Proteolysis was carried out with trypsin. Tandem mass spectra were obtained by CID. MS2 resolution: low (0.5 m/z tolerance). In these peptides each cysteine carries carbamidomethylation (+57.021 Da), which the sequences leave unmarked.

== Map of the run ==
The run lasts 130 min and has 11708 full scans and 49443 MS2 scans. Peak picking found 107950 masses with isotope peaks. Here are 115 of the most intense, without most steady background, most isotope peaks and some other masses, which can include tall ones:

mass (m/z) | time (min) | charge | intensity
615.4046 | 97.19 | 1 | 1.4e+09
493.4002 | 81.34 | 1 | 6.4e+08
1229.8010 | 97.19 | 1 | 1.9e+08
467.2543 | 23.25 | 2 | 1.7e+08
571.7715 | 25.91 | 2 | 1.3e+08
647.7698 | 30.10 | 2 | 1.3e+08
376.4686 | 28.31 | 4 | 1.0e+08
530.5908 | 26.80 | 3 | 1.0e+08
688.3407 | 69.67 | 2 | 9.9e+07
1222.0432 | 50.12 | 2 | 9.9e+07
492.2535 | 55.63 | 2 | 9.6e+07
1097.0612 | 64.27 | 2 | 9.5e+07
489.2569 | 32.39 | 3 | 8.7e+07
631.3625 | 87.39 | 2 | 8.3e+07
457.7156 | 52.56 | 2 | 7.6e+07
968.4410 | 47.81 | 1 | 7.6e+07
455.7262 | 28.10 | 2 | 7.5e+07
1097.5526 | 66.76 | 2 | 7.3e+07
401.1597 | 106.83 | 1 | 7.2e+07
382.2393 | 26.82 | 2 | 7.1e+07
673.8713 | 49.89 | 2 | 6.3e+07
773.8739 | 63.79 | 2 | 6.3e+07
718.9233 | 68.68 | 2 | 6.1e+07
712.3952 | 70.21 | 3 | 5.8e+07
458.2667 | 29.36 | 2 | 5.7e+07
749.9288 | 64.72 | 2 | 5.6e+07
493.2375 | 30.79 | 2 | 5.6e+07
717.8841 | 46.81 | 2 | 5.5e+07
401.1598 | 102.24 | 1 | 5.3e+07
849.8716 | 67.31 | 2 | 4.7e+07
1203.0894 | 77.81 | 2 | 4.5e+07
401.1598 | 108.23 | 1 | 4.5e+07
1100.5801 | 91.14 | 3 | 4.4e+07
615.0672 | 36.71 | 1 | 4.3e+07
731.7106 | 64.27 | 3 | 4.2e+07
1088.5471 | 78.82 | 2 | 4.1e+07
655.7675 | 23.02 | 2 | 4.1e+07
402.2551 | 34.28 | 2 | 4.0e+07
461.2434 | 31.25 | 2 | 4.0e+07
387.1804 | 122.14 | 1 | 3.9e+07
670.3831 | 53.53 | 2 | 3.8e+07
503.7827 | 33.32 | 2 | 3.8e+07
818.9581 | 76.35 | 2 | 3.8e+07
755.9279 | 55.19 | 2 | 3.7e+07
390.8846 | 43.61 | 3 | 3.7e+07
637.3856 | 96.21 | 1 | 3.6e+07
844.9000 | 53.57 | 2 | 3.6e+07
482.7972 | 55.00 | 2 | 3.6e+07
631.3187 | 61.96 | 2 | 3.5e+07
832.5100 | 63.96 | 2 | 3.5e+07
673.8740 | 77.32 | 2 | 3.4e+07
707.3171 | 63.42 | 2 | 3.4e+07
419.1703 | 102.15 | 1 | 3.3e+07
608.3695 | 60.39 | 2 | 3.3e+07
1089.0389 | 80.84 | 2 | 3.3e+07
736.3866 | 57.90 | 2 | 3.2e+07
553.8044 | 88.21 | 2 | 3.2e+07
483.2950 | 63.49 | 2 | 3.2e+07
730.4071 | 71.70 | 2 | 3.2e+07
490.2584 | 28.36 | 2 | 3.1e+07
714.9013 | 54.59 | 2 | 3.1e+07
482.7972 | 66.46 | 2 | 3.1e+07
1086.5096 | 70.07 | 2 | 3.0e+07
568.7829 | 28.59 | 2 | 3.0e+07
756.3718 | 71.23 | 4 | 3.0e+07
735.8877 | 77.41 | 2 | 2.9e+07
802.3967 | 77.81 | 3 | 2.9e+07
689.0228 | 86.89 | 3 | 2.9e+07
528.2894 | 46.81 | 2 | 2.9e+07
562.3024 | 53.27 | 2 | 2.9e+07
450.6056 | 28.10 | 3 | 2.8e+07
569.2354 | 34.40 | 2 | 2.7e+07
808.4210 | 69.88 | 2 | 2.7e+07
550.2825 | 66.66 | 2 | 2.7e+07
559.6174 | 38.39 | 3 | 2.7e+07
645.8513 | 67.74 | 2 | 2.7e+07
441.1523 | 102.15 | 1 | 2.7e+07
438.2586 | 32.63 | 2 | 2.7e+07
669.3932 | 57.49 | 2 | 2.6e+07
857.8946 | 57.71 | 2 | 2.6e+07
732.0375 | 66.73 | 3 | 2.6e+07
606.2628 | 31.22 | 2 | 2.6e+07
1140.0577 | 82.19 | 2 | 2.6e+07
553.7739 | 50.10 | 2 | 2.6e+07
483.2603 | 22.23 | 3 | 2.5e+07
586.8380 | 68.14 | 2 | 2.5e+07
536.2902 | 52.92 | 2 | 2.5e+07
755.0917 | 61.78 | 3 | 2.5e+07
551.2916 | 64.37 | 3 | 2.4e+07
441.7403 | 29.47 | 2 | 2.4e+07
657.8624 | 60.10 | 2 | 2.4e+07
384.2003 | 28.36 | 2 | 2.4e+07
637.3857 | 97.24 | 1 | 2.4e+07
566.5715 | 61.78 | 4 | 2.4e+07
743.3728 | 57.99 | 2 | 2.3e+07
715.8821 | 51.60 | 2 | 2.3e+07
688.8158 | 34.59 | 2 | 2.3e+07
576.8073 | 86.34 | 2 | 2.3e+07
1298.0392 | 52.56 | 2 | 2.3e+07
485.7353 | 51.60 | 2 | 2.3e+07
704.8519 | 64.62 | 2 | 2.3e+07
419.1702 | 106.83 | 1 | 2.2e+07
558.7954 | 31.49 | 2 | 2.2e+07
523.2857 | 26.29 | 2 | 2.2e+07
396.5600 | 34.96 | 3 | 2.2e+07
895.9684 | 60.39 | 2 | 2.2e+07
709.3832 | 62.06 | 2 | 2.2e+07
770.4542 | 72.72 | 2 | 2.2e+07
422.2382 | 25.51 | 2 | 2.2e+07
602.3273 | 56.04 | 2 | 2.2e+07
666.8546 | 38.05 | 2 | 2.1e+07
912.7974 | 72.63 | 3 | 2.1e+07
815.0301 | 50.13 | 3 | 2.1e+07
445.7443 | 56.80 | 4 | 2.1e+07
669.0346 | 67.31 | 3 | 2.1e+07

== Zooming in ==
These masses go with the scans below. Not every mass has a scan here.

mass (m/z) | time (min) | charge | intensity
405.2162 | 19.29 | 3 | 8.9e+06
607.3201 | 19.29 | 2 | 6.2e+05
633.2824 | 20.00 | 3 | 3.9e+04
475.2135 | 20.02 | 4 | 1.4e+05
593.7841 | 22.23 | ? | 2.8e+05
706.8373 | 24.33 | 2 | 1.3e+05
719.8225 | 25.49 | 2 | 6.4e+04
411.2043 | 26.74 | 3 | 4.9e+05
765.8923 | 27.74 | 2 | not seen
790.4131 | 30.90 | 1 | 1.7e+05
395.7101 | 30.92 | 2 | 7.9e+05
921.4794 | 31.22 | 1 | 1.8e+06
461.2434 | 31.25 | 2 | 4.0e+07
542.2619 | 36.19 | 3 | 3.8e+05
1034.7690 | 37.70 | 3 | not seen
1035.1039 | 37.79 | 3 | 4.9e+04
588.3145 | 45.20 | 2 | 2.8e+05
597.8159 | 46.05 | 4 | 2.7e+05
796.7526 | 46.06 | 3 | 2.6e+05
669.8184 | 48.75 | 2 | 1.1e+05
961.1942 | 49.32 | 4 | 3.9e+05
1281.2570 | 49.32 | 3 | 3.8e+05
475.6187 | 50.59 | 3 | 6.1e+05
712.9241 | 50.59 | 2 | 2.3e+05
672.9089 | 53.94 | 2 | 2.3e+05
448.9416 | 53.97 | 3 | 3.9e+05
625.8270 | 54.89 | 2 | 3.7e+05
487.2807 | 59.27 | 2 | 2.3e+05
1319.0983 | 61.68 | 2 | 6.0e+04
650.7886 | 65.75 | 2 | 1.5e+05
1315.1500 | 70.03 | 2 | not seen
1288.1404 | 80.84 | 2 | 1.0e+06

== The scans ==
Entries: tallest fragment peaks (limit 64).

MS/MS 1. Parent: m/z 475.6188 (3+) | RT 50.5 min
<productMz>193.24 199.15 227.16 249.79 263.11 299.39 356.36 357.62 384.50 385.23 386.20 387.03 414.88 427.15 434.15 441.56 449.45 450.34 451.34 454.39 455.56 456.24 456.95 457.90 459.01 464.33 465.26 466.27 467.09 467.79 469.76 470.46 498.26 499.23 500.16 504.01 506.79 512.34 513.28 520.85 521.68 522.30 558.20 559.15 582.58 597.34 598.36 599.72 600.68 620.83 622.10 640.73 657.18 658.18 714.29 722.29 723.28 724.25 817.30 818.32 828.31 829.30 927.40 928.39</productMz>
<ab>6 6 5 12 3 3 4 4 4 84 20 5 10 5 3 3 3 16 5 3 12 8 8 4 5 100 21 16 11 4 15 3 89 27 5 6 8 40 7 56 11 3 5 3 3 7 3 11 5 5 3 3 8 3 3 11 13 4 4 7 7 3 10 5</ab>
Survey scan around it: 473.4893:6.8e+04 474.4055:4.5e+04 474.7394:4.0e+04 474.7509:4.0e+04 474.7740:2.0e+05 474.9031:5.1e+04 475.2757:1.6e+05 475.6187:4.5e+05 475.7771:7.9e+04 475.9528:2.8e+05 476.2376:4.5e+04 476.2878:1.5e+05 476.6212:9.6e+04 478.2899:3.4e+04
Match: KANLMVGNVLPLR (99%)
Ions assigned: 385.23 (y3), 498.26 (y4), 249.79 (y4(2+)), 597.34 (y5), 356.36 (y6(2+)), 427.15 (b4), 558.20 (b5), 657.18 (b6), 714.29 (b7), 357.62 (b7(2+)), 828.31 (b8), 414.88 (b8(2+)), 927.40 (b9), 464.33 (b9(2+)), 520.85 (b10(2+)), 455.56 (b9-H2O(2+) or b9-NH3(2+)), 469.76 (precursor-H2O(3+)), 386.20 (y3 iso1), 499.23 (y4 iso1), 598.36 (y5 iso1), 658.18 (b6 iso1), 829.30 (b8 iso1), 928.39 (b9 iso1)

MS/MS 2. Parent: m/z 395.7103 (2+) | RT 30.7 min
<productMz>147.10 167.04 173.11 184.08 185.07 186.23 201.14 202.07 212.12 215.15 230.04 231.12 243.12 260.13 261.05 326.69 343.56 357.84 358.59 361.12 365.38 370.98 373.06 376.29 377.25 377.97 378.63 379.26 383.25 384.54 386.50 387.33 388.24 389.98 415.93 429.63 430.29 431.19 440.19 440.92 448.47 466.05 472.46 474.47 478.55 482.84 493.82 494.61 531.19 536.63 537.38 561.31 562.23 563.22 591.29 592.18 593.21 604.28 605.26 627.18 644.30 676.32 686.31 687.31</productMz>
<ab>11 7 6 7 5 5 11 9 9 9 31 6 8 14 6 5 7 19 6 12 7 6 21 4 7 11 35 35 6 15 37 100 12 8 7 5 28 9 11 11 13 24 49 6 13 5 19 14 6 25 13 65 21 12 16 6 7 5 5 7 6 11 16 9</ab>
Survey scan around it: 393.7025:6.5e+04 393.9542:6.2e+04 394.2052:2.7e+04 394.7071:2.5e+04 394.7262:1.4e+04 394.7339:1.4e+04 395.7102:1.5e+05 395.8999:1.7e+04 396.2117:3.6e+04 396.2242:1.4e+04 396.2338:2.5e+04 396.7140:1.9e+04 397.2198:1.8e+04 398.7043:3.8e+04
Match: NDMGILK (98%)
Ions assigned: 147.10 (y1), 260.13 (y2), 430.29 (y4), 561.31 (y5), 676.32 (y6), 230.04 (b2), 361.12 (b3), 531.19 (b5), 644.30 (b6), 243.12 (y2-NH3), 212.12 (b2-H2O), 627.18 (b6-NH3), 386.50 (precursor-H2O(2+)), 431.19 (y4 iso1), 562.23 (y5 iso1)

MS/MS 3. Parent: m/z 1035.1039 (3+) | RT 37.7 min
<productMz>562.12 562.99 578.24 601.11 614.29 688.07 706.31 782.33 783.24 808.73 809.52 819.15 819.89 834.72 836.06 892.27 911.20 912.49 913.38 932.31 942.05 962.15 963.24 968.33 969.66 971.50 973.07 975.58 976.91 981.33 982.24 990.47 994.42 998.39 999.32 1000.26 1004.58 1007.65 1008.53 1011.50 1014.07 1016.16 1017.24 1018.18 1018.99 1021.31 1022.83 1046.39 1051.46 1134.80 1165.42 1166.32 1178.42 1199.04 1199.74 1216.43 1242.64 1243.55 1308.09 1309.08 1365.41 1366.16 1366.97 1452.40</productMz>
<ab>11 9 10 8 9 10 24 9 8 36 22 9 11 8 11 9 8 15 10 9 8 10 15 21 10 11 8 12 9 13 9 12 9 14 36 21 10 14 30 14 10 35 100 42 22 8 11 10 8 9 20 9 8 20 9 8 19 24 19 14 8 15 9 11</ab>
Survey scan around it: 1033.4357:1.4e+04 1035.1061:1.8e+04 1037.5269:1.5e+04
Match: EATADMSEDLSEGEKGDTAGDTSVQSDSNR picked at isotope +1 (90%)
Ions assigned: 578.24 (y5), 892.27 (y8), 1165.42 (y11), 912.49 (y18(2+)), 976.91 (y19(2+)), 1134.80 (y22(2+)), 1242.64 (y24(2+)), 1308.09 (y25(2+)), 1365.41 (y26(2+)), 911.20 (y26(3+)), 969.66 (b19(2+)), 998.39 (b20(2+)), 601.11 (b6-H2O), 932.31 (b9-H2O), 706.31 (y6 or b7), 1199.04 (y23(2+) or b24(2+)), 1166.32 (y11 iso1)

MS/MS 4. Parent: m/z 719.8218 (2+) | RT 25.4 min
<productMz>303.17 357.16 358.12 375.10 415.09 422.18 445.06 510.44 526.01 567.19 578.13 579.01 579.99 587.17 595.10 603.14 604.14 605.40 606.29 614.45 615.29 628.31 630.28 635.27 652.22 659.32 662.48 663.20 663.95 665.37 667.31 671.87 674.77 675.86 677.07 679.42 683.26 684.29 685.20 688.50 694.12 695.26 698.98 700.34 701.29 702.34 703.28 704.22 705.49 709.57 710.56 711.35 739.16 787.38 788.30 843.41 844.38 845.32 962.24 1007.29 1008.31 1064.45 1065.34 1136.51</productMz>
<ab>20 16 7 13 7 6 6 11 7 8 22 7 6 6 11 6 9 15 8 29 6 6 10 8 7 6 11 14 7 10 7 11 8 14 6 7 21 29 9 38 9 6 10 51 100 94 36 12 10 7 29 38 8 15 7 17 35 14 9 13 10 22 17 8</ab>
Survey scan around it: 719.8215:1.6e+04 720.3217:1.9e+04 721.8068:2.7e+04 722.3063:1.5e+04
Match: NPYGYGSPGQDQR (99%)
Ions assigned: 303.17 (y2), 603.14 (y5), 700.34 (y6), 787.38 (y7), 844.38 (y8), 1007.29 (y9), 1064.45 (y10), 614.45 (y11(2+)), 375.10 (b3), 595.10 (b5), 652.22 (b6), 739.16 (b7), 1136.51 (b11), 683.26 (y6-NH3), 357.16 (b3-H2O), 415.09 (b4-NH3), 578.13 (b5-NH3), 635.27 (b6-NH3), 567.19 (a5), 579.01 (b5-NH3 iso1), 788.30 (y7 iso1), 845.32 (y8 iso1), 1008.31 (y9 iso1), 1065.34 (y10 iso1)

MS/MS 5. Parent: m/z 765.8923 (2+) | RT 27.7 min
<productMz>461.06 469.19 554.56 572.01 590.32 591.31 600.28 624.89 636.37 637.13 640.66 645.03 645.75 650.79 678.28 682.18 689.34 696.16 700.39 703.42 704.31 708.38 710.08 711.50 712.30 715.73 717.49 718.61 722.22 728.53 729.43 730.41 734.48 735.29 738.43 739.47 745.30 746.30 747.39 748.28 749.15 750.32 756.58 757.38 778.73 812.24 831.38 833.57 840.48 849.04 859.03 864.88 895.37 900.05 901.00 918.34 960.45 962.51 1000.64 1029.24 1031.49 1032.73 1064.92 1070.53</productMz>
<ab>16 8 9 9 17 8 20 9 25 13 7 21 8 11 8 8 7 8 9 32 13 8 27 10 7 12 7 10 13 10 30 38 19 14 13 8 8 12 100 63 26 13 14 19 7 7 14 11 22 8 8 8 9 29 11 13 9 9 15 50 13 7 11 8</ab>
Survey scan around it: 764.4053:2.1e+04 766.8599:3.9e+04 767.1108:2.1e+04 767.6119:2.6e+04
Match: LEQEAEKLEGSAAR (99%)
Ions assigned: 461.06 (y5), 590.32 (y6), 703.42 (y7), 831.38 (y8), 960.45 (y9), 1031.49 (y10), 645.03 (y12(2+)), 700.39 (b6), 1070.53 (b9), 682.18 (b6-H2O), 591.31 (y6 iso1), 704.31 (y7 iso1)

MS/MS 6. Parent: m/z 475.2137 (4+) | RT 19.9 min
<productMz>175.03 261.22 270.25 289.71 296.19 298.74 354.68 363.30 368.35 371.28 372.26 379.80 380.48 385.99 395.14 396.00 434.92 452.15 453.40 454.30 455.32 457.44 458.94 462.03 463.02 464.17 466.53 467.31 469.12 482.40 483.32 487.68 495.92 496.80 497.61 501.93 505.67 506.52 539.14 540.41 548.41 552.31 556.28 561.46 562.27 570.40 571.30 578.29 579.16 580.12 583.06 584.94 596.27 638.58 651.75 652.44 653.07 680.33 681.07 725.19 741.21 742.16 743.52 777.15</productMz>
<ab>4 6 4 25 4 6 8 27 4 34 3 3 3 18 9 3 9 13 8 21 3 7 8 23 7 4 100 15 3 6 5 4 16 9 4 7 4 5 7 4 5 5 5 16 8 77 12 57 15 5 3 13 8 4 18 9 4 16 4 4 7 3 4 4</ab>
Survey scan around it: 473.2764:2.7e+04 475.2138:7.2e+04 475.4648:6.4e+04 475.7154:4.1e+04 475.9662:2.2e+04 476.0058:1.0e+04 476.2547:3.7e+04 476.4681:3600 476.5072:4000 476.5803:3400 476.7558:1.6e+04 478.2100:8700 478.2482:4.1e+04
Match: KSEHNEPTSEYGSGYGR (99%)
Ions assigned: 175.03 (y1), 395.14 (y3), 452.15 (y4), 725.19 (b6), 363.30 (b6(2+)), 462.03 (b8(2+)), 570.40 (b10(2+)), 680.33 (b12(2+)), 453.40 (b8-H2O(2+)), 651.75 (y12(2+) or b11(2+)), 396.00 (y3 iso1)

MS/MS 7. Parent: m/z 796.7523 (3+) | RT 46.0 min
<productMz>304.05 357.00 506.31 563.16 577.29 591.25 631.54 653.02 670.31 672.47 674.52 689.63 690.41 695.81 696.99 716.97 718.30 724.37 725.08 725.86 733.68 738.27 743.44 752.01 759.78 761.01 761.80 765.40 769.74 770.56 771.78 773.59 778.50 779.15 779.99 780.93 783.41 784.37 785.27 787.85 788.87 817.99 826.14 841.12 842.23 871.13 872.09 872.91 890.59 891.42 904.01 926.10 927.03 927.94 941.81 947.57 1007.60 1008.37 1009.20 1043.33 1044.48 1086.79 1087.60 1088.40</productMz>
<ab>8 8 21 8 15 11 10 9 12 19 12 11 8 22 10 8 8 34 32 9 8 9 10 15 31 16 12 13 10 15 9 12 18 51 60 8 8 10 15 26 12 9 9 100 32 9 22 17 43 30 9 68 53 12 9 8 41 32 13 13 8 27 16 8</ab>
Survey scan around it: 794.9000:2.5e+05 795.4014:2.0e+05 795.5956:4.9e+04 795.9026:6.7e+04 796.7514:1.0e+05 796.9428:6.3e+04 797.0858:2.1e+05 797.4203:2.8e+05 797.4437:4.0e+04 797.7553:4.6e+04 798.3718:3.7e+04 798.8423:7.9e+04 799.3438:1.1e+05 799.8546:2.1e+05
Match: SESAYAVYQQHLANRPVSVLR (99%)
Ions assigned: 670.31 (y6), 563.16 (y10(2+)), 631.54 (y11(2+)), 759.78 (y13(2+)), 841.12 (y14(2+)), 890.59 (y15(2+)), 926.10 (y16(2+)), 1007.60 (y17(2+)), 1043.33 (y18(2+)), 1086.79 (y19(2+)), 304.05 (b3), 689.63 (b12(2+)), 357.00 (b4-H2O), 591.25 (b6-H2O), 725.08 (b13(2+) or y19(3+))

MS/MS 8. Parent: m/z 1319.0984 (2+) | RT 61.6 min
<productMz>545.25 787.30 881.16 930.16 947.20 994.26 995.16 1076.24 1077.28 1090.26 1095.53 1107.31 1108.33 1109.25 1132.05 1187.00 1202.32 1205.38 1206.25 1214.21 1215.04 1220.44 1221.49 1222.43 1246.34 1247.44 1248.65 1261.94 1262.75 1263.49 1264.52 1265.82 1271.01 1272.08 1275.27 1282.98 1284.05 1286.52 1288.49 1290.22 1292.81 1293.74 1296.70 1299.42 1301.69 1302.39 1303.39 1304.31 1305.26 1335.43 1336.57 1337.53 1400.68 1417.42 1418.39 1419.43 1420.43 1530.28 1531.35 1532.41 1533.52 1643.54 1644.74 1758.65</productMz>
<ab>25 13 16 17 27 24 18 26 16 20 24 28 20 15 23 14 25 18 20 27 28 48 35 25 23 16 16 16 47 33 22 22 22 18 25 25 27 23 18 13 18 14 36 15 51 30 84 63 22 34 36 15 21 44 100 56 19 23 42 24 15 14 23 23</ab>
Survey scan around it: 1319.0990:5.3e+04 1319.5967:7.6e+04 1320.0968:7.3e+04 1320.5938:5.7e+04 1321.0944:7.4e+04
Match: LPGYGMCTNIINGGLECGGQGPDTR (99%)
Ions assigned: 545.25 (y5), 787.30 (y8), 947.20 (y9), 1076.24 (y10), 1246.34 (y12), 1303.39 (y13), 1417.42 (y14), 1643.54 (y16), 1262.75 (y24(2+)), 994.26 (b9), 1107.31 (b10), 1220.44 (b11), 1090.26 (b10-NH3), 1202.32 (b11-H2O), 930.16 (y9-NH3 or y18(2+)), 995.16 (b9 iso1), 1077.28 (y10 iso1), 1108.33 (b10 iso1), 1221.49 (b11 iso1), 1247.44 (y12 iso1), 1304.31 (y13 iso1)

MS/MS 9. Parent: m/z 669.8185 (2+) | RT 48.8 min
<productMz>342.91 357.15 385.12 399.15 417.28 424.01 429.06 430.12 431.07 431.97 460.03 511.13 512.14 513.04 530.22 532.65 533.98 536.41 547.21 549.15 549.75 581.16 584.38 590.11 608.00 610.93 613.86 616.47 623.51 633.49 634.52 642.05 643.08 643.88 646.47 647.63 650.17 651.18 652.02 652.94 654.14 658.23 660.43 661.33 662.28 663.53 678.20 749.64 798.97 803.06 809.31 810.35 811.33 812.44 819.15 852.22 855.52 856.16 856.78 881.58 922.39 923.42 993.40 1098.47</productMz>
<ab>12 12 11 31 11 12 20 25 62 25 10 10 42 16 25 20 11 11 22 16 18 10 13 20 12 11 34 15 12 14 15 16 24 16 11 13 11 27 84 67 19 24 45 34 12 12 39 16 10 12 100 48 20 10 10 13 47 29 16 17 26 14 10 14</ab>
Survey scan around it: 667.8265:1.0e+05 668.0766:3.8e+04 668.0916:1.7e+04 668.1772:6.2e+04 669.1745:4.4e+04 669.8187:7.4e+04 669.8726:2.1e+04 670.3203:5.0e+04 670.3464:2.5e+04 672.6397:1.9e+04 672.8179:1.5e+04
Match: ESEAIMMDVVSK (99%)
Ions assigned: 547.21 (y5), 678.20 (y6), 809.31 (y7), 922.39 (y8), 993.40 (y9), 530.22 (b5), 399.15 (b4-H2O), 512.14 (b5-H2O), 660.43 (precursor-H2O(2+)), 513.04 (b5-H2O iso1), 810.35 (y7 iso1), 923.42 (y8 iso1)

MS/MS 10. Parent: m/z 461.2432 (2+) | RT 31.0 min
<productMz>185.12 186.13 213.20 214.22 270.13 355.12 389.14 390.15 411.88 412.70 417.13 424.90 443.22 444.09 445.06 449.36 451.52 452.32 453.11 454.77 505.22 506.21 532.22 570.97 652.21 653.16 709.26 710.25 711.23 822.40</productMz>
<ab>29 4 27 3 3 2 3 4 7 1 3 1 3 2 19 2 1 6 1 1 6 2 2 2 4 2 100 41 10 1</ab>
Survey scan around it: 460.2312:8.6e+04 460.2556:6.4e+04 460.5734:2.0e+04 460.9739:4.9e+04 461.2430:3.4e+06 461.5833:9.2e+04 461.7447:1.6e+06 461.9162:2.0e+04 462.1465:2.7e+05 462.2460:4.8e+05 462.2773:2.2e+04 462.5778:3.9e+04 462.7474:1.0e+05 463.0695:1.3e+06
Match: VIGFDNTR (99%)
Ions assigned: 390.15 (y3), 505.22 (y4), 652.21 (y5), 709.26 (y6), 411.88 (y7(2+)), 213.20 (b2), 270.13 (b3), 417.13 (b4), 532.22 (b5), 185.12 (a2), 389.14 (a4), 452.32 (precursor-H2O(2+)), 506.21 (y4 iso1), 653.16 (y5 iso1), 710.25 (y6 iso1)

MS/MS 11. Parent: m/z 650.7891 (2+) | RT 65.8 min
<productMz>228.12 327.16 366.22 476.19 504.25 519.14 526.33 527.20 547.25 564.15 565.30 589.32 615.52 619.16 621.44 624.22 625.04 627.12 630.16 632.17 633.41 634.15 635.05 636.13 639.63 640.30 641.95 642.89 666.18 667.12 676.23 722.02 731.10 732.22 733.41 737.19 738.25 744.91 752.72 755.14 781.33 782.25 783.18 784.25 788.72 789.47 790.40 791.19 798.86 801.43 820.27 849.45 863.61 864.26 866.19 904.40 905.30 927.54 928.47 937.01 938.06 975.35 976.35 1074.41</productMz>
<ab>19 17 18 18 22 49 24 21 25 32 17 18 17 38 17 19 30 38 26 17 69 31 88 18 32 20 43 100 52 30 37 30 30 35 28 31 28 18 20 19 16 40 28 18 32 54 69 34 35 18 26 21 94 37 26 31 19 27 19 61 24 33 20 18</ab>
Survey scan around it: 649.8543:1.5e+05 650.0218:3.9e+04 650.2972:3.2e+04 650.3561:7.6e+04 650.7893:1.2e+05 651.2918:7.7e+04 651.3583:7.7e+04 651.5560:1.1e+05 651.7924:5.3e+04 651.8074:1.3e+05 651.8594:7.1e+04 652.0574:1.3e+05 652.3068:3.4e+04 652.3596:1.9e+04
Match: SSFIEAFQQDE (90%)
Ions assigned: 519.14 (y4), 666.18 (y5), 737.19 (y6), 866.19 (y7), 564.15 (b5), 782.25 (b7), 641.95 (precursor-H2O(2+)), 667.12 (y5 iso1)

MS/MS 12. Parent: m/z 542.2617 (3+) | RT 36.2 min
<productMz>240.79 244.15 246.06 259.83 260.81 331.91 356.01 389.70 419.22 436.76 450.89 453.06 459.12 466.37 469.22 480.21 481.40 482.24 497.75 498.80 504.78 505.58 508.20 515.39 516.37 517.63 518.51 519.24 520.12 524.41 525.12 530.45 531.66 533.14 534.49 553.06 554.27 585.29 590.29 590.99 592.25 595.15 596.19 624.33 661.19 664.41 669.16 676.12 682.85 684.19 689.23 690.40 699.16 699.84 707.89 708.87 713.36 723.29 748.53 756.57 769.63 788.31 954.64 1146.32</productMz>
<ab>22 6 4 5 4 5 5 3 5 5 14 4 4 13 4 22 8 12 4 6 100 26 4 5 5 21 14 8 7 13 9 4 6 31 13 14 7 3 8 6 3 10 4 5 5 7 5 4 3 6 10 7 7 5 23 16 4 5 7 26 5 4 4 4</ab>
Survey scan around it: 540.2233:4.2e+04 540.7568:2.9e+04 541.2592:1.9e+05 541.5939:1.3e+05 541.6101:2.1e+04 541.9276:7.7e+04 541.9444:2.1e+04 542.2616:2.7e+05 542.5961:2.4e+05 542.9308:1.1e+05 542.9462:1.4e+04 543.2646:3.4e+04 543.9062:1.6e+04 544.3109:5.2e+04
Match: IPSFDEVNQDPHAR (99%)
Ions assigned: 246.06 (y2), 480.21 (y4), 240.79 (y4(2+)), 595.15 (y5), 723.29 (y6), 419.22 (y7(2+)), 533.14 (y9(2+)), 590.99 (y10(2+)), 664.41 (y11(2+)), 707.89 (y12(2+)), 756.57 (y13(2+)), 504.78 (y13(3+)), 689.23 (b6), 788.31 (b7), 524.41 (y9-H2O(2+)), 481.40 (y4 iso1), 596.19 (y5 iso1)

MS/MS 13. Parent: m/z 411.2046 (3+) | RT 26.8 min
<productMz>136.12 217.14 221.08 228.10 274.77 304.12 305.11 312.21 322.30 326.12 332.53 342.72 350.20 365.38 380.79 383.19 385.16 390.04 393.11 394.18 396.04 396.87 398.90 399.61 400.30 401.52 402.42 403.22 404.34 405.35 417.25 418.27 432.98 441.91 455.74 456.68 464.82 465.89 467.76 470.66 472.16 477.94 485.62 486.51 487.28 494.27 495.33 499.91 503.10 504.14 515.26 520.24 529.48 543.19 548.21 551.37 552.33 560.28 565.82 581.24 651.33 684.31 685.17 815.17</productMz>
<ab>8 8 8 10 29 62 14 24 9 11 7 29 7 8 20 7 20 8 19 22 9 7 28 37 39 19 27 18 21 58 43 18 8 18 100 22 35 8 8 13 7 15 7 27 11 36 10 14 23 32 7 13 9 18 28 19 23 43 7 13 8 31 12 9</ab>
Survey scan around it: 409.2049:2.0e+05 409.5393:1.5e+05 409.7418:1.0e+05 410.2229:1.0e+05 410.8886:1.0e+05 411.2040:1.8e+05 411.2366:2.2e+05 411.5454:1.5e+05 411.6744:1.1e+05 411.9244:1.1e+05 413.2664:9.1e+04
Match: KVEDPDMLER (99%)
Ions assigned: 304.12 (y2), 417.25 (y3), 548.21 (y4), 274.77 (y4(2+)), 332.53 (y5(2+)), 380.79 (y6(2+)), 503.10 (y8(2+)), 552.33 (y9(2+)), 228.10 (b2), 472.16 (b4), 684.31 (b6), 342.72 (b6(2+)), 815.17 (b7), 464.82 (b8(2+)), 529.48 (b9(2+)), 455.74 (b8-H2O(2+)), 405.35 (precursor-H2O(3+)), 685.17 (b6 iso1)

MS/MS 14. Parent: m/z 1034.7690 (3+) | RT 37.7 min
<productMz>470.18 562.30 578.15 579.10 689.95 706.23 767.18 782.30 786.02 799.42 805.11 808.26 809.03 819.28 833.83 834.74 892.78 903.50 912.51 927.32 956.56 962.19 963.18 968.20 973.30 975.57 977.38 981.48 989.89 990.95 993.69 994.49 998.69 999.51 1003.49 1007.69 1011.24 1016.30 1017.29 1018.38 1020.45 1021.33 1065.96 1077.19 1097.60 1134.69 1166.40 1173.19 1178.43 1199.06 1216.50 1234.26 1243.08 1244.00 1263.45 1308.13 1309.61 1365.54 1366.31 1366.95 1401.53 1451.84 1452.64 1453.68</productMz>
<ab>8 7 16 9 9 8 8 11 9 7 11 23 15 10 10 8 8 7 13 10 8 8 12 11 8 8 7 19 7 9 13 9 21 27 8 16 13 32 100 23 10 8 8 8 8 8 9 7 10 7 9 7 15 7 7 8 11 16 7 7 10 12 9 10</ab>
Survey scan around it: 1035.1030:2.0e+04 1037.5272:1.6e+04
Match: EATADMSEDLSEGEKGDTAGDTSVQSDSNR (99%)
Ions assigned: 578.15 (y5), 805.11 (y7), 819.28 (y16(2+)), 912.51 (y18(2+)), 977.38 (y19(2+)), 1020.45 (y20(2+)), 1077.19 (y21(2+)), 1134.69 (y22(2+)), 1308.13 (y25(2+)), 1365.54 (y26(2+)), 1401.53 (y27(2+)), 1451.84 (y28(2+)), 1263.45 (b25(2+)), 903.50 (y18-H2O(2+)), 470.18 (b5-H2O), 706.23 (y6 or b7)

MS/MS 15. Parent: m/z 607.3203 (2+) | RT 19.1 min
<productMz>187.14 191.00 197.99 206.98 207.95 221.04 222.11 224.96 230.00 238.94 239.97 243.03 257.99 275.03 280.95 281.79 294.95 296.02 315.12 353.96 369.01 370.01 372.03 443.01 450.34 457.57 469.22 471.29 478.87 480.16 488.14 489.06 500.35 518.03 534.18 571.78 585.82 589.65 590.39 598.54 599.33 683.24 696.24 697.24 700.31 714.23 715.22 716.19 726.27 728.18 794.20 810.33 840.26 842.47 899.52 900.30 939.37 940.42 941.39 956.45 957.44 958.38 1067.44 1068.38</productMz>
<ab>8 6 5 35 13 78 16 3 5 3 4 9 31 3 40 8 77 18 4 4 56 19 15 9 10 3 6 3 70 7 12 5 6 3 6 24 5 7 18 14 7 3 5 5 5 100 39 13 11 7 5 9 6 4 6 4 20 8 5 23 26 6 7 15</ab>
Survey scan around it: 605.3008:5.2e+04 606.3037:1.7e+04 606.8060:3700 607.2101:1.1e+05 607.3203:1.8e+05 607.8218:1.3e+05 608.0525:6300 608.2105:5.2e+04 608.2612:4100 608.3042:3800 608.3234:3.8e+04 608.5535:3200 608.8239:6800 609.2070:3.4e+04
Match: AWGGKPENVQK (99%)
Ions assigned: 275.03 (y2), 488.14 (y4), 714.23 (y6), 842.47 (y7), 899.52 (y8), 450.34 (y8(2+)), 956.45 (y9), 478.87 (y9(2+)), 571.78 (y10(2+)), 257.99 (b2), 315.12 (b3), 372.03 (b4), 726.27 (b7), 840.26 (b8), 939.37 (b9), 1067.44 (b10), 696.24 (y6-H2O), 697.24 (y6-NH3), 239.97 (b2-H2O), 353.96 (b4-H2O), 230.00 (a2), 715.22 (y6 iso1), 940.42 (b9 iso1)

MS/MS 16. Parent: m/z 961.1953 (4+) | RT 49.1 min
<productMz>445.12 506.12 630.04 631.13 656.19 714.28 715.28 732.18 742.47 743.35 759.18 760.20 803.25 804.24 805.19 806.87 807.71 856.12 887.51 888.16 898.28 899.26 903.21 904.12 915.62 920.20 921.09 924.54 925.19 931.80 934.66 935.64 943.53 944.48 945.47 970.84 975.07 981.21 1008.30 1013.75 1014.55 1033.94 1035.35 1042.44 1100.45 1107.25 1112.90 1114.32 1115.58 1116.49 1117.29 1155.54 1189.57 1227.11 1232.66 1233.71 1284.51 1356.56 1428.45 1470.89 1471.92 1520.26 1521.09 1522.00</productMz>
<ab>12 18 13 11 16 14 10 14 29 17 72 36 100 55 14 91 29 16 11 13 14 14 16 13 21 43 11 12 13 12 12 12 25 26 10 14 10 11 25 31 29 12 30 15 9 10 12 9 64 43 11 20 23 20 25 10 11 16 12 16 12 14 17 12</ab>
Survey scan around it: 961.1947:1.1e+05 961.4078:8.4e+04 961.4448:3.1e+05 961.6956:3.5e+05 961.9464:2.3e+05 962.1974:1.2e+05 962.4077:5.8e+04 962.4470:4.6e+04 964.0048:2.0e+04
Match: AVVEEAVEAKEEAEQPTEEPAAEEASSEVPAEKTEE (90%)
Ions assigned: 506.12 (y4), 803.25 (y7), 887.51 (y17(2+)), 1115.58 (y21(2+)), 898.28 (b9), 1155.54 (b11), 1284.51 (b12), 806.87 (b15(2+)), 970.84 (b18(2+)), 1035.35 (b19(2+)), 1470.89 (b28(2+)), 1520.26 (b29(2+)), 1100.45 (y10-H2O), 804.24 (y7 iso1)

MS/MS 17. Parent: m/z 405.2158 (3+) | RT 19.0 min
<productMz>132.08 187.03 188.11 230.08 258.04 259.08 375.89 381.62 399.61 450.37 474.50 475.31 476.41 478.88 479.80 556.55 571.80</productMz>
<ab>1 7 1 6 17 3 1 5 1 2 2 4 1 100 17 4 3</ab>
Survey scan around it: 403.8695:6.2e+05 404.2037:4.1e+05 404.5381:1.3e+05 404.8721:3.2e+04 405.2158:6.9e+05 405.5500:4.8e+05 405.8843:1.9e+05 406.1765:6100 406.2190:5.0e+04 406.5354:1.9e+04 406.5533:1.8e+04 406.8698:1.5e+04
The same neutral mass as scan 15, in a different charge state and at about the same time. The peaks in common include that scan's b2, y8(2+), y9(2+) and y10(2+).
Match: AWGGKPENVQK (90%)
Ions assigned: 450.37 (y8(2+)), 478.88 (y9(2+)), 571.80 (y10(2+)), 381.62 (y10(3+)), 258.04 (b2), 230.08 (a2)

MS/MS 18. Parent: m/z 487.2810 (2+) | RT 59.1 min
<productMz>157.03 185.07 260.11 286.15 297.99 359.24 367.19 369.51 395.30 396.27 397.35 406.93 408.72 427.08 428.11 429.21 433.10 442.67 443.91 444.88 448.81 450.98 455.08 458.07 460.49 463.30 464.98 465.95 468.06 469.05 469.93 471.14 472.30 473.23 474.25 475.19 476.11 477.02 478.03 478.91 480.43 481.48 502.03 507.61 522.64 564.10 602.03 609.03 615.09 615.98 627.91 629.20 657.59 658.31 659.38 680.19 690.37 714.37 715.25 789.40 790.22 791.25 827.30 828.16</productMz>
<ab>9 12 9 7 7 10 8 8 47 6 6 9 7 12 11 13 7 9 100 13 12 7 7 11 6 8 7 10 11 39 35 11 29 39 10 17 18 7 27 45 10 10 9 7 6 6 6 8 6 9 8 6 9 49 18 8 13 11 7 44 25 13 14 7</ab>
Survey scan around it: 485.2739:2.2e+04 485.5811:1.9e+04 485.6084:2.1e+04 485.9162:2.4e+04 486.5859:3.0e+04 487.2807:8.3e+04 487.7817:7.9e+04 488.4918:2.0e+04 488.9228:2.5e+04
Match: SPMWLVIK (99%)
Ions assigned: 260.11 (y2), 359.24 (y3), 472.30 (y4), 658.31 (y5), 789.40 (y6), 395.30 (y6(2+)), 443.91 (y7(2+)), 185.07 (b2), 502.03 (b4), 714.37 (b6), 827.30 (b7), 297.99 (b3-H2O), 157.03 (a2), 659.38 (y5 iso1), 715.25 (b6 iso1), 790.22 (y6 iso1), 828.16 (b7 iso1)

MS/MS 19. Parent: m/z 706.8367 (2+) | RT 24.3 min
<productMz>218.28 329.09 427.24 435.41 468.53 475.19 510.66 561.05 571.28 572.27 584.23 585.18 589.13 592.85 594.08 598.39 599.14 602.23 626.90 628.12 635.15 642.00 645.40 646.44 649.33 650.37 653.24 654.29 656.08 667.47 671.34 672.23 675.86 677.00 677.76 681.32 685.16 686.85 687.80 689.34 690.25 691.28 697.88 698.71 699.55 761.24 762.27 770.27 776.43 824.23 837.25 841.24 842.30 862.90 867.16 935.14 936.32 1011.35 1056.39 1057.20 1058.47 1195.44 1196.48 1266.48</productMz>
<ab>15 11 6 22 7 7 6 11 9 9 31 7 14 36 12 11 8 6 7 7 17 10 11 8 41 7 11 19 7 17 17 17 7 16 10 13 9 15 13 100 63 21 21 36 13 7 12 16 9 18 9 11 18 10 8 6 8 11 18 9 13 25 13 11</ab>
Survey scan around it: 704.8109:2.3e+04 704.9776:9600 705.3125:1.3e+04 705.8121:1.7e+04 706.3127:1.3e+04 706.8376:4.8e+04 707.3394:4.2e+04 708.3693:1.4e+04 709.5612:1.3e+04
Match: DLQSQHDELEAK (70%); else DIQSQHDELEAK (20%)
Leucine and isoleucine cannot be told apart here.
Ions assigned (top candidate): 841.24 (y7), 1056.39 (y9), 592.85 (y10(2+)), 649.33 (y11(2+)), 572.27 (b5), 824.23 (b7), 1195.44 (b10), 598.39 (b10(2+)), 1266.48 (b11), 571.28 (y5-H2O), 427.24 (b4-NH3), 935.14 (b8-H2O), 936.32 (b8-NH3), 329.09 (a3 or y3-H2O), 697.88 (precursor-H2O(2+)), 698.71 (precursor-NH3(2+)), 1057.20 (y9 iso1), 1196.48 (b10 iso1)

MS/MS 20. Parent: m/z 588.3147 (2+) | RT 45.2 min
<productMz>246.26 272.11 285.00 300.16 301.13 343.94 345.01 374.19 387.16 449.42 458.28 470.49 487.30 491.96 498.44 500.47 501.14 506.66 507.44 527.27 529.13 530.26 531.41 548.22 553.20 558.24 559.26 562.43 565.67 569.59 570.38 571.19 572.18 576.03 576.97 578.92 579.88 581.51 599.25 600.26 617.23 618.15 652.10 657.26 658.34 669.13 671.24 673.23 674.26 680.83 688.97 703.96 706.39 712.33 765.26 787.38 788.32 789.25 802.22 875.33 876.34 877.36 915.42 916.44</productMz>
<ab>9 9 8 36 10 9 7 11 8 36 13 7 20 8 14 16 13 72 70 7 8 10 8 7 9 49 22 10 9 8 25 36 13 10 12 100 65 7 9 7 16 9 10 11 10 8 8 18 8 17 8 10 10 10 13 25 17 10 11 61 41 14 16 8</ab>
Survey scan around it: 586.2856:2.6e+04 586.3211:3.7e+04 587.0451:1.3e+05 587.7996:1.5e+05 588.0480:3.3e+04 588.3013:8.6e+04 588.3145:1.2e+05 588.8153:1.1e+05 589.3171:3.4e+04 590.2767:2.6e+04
Match: YPQNWIQVK (95%)
Ions assigned: 246.26 (y2), 374.19 (y3), 487.30 (y4), 673.23 (y5), 787.38 (y6), 915.42 (y7), 458.28 (y7(2+)), 506.66 (y8(2+)), 802.22 (b6), 671.24 (b5-H2O), 578.92 (precursor-H2O(2+)), 674.26 (y5 iso1), 916.44 (y7 iso1)

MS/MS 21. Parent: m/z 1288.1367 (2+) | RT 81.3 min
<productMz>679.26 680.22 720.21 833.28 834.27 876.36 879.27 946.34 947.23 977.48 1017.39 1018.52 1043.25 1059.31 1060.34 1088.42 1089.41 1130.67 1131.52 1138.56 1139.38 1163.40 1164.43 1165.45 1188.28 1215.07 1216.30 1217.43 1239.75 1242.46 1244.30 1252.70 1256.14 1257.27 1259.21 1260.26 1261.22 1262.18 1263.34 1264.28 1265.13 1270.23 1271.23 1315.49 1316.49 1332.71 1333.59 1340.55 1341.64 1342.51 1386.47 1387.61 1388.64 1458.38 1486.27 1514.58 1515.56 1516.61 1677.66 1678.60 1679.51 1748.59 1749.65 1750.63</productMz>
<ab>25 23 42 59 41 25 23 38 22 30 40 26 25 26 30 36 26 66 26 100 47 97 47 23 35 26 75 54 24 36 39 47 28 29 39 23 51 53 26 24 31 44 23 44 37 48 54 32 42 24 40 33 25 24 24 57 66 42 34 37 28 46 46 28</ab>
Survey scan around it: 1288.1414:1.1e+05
Match: SINPDEAVAYGAAVQAAILSGEGNEK picked at isotope +1 (70%); else SINPDEAVAYGAAVQ(+0.98)AAILSGEGNEK (10%); else something else (20%)
A deamidated peptide is hard to tell from a heavier isotope of the unmodified one.
Ions assigned (top candidate): 720.21 (y7), 833.28 (y8), 946.34 (y9), 1017.39 (y10), 1088.42 (y11), 1216.30 (y12), 1315.49 (y13), 1386.47 (y14), 1514.58 (y16), 1677.66 (y17), 1748.59 (y18), 1130.67 (y23(2+)), 1060.34 (b10), 1188.28 (b12), 879.27 (b9-H2O), 1043.25 (b10-NH3), 834.27 (y8 iso1), 947.23 (y9 iso1), 1018.52 (y10 iso1), 1217.43 (y12 iso1), 1316.49 (y13 iso1), 1387.61 (y14 iso1), 1515.56 (y16 iso1), 1678.60 (y17 iso1), 1749.65 (y18 iso1)

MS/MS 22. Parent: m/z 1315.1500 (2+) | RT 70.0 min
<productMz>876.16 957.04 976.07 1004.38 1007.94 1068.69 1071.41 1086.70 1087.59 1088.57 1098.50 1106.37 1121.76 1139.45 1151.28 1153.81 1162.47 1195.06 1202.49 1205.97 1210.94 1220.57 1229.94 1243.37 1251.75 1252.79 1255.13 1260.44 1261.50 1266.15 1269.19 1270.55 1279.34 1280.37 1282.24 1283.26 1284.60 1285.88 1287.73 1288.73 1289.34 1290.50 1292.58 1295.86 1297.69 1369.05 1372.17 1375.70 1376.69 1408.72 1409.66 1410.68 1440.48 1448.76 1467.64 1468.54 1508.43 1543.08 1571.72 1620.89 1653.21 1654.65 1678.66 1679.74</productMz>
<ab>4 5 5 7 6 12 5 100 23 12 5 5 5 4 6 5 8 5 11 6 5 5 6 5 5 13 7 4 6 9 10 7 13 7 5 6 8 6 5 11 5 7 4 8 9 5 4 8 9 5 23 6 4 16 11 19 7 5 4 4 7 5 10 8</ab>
Match: VAASGTDTTFGLVSCGTGAGVQIFANK (90%)
Ions assigned: 1004.38 (y10), 1162.47 (y12), 1409.66 (y14), 1678.66 (y17), 1220.57 (b13), 1467.64 (b15), 1202.49 (b13-H2O), 1410.68 (y14 iso1), 1679.74 (y17 iso1)

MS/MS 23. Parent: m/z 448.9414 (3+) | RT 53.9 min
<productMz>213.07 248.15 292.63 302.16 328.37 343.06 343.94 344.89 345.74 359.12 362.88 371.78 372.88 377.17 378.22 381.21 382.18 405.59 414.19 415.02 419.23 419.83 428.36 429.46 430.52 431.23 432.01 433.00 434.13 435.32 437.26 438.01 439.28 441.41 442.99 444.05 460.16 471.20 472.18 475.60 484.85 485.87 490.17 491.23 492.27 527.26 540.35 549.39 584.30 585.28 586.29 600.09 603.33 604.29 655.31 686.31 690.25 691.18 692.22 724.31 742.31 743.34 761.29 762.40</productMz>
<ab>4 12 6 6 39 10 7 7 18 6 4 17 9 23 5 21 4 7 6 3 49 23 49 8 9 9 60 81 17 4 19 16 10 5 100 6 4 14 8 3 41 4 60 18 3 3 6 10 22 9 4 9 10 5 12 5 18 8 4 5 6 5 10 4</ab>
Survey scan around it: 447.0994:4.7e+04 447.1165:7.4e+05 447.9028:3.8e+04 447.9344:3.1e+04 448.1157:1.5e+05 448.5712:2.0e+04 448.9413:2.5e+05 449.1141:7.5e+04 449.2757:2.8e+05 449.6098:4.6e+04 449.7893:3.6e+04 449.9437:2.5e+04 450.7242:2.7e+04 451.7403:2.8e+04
Match: KLSAAIASILETK (99%)
Ions assigned: 248.15 (y2), 377.17 (y3), 490.17 (y4), 603.33 (y5), 690.25 (y6), 345.74 (y6(2+)), 761.29 (y7), 381.21 (y7(2+)), 438.01 (y8(2+)), 471.20 (b5), 584.30 (b6), 292.63 (b6(2+)), 655.31 (b7), 328.37 (b7(2+)), 742.31 (b8), 371.78 (b8(2+)), 428.36 (b9(2+)), 484.85 (b10(2+)), 549.39 (b11(2+)), 359.12 (y3-H2O), 724.31 (b8-H2O), 419.23 (b9-H2O(2+)), 442.99 (precursor-H2O(3+)), 378.22 (y3 iso1), 491.23 (y4 iso1), 604.29 (y5 iso1), 691.18 (y6 iso1), 762.40 (y7 iso1)

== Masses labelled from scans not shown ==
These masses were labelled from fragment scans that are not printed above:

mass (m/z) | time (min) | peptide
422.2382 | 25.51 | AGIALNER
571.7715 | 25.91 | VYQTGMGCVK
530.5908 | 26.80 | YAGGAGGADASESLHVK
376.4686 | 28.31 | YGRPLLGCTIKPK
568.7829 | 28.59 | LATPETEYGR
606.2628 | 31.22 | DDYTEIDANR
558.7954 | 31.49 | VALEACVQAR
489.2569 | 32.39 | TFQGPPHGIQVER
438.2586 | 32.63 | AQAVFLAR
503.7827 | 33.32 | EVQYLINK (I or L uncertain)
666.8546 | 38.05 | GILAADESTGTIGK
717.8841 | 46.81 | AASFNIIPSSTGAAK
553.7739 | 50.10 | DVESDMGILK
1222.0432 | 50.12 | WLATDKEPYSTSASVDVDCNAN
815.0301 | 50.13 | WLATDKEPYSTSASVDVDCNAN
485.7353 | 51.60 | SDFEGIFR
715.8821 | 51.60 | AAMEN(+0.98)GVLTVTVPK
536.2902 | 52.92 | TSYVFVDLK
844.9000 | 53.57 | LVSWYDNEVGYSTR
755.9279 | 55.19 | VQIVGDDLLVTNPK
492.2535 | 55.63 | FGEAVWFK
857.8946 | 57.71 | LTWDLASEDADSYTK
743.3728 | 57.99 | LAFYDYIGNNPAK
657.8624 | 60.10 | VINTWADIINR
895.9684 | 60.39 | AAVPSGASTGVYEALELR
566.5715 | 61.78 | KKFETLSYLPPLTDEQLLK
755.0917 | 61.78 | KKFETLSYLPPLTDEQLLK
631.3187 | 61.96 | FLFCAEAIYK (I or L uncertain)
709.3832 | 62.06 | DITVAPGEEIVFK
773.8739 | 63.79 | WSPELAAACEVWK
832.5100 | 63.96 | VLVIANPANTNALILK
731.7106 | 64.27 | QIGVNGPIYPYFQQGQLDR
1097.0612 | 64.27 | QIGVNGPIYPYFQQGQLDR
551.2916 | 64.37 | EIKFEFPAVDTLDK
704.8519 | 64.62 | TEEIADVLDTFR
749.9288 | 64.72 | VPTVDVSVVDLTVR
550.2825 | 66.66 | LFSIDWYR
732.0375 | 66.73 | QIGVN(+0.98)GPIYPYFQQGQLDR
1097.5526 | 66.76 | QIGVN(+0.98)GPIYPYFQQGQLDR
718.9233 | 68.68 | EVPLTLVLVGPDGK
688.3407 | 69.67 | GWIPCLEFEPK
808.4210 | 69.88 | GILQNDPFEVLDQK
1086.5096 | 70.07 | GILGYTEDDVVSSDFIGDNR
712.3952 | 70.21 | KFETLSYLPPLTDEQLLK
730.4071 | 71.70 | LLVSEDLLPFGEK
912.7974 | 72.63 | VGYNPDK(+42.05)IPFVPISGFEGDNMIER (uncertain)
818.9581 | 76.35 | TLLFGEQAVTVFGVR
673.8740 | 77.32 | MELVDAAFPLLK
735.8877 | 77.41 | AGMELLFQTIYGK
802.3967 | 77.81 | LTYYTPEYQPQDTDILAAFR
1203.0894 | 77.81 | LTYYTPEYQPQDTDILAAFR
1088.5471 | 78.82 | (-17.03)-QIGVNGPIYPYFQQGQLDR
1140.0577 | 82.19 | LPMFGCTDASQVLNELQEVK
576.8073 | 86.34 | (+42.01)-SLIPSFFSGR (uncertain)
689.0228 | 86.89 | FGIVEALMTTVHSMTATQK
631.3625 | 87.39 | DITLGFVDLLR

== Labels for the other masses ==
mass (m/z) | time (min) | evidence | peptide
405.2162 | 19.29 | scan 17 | AWGGKPENVQK
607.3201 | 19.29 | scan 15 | AWGGKPENVQK
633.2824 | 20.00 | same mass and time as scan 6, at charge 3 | KSEHNEPTSEYGSGYGR
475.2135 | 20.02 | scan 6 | KSEHNEPTSEYGSGYGR
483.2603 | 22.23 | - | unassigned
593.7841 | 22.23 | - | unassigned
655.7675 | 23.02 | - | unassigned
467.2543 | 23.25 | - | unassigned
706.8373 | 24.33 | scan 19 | DLQSQHDELEAK (I or L uncertain)
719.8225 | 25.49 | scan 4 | NPYGYGSPGQDQR
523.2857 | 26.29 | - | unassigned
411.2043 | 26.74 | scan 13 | KVEDPDMLER
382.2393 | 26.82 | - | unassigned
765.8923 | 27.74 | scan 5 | LEQEAEKLEGSAAR
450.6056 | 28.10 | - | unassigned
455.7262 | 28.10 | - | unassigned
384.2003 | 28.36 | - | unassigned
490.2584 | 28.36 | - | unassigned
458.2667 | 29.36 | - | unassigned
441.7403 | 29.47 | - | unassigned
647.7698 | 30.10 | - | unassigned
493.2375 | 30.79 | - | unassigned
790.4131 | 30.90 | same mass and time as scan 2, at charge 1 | NDMGILK
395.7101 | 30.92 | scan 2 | NDMGILK
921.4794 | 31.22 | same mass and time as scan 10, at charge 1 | VIGFDNTR
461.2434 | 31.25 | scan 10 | VIGFDNTR
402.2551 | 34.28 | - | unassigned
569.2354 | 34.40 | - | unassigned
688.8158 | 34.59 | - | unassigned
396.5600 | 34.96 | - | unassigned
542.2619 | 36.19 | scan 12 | IPSFDEVNQDPHAR
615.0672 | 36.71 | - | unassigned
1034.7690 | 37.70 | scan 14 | EATADMSEDLSEGEKGDTAGDTSVQSDSNR
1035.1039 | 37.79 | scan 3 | EATADMSEDLSEGEKGDTAGDTSVQSDSNR picked at isotope +1
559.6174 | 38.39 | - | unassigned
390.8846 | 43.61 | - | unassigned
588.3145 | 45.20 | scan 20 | YPQNWIQVK
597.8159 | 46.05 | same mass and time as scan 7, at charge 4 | SESAYAVYQQHLANRPVSVLR
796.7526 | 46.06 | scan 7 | SESAYAVYQQHLANRPVSVLR
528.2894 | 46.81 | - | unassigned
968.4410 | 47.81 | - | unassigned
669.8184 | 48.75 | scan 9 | ESEAIMMDVVSK
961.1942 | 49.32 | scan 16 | AVVEEAVEAKEEAEQPTEEPAAEEASSEVPAEKTEE
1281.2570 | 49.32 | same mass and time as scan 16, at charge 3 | AVVEEAVEAKEEAEQPTEEPAAEEASSEVPAEKTEE
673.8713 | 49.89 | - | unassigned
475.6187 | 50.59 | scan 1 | KANLMVGNVLPLR
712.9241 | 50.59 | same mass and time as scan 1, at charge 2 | KANLMVGNVLPLR
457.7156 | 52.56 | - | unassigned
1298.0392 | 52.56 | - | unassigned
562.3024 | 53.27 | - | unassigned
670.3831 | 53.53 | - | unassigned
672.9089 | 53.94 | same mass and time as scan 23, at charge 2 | KLSAAIASILETK
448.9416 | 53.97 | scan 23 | KLSAAIASILETK
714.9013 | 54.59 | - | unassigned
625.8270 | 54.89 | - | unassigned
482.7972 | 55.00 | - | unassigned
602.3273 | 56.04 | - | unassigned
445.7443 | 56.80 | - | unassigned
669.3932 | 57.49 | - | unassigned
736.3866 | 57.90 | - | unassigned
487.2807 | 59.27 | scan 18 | SPMWLVIK
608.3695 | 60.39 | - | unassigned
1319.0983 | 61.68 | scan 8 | LPGYGMCTNIINGGLECGGQGPDTR
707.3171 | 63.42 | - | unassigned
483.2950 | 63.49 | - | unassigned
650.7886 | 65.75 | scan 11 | SSFIEAFQQDE
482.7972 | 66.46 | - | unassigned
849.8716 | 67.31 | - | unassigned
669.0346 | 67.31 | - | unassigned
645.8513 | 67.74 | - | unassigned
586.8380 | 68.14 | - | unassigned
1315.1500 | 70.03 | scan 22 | VAASGTDTTFGLVSCGTGAGVQIFANK
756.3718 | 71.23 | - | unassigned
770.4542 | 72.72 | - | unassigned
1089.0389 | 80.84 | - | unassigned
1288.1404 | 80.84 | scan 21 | SINPDEAVAYGAAVQAAILSGEGNEK picked at isotope +1 (uncertain)
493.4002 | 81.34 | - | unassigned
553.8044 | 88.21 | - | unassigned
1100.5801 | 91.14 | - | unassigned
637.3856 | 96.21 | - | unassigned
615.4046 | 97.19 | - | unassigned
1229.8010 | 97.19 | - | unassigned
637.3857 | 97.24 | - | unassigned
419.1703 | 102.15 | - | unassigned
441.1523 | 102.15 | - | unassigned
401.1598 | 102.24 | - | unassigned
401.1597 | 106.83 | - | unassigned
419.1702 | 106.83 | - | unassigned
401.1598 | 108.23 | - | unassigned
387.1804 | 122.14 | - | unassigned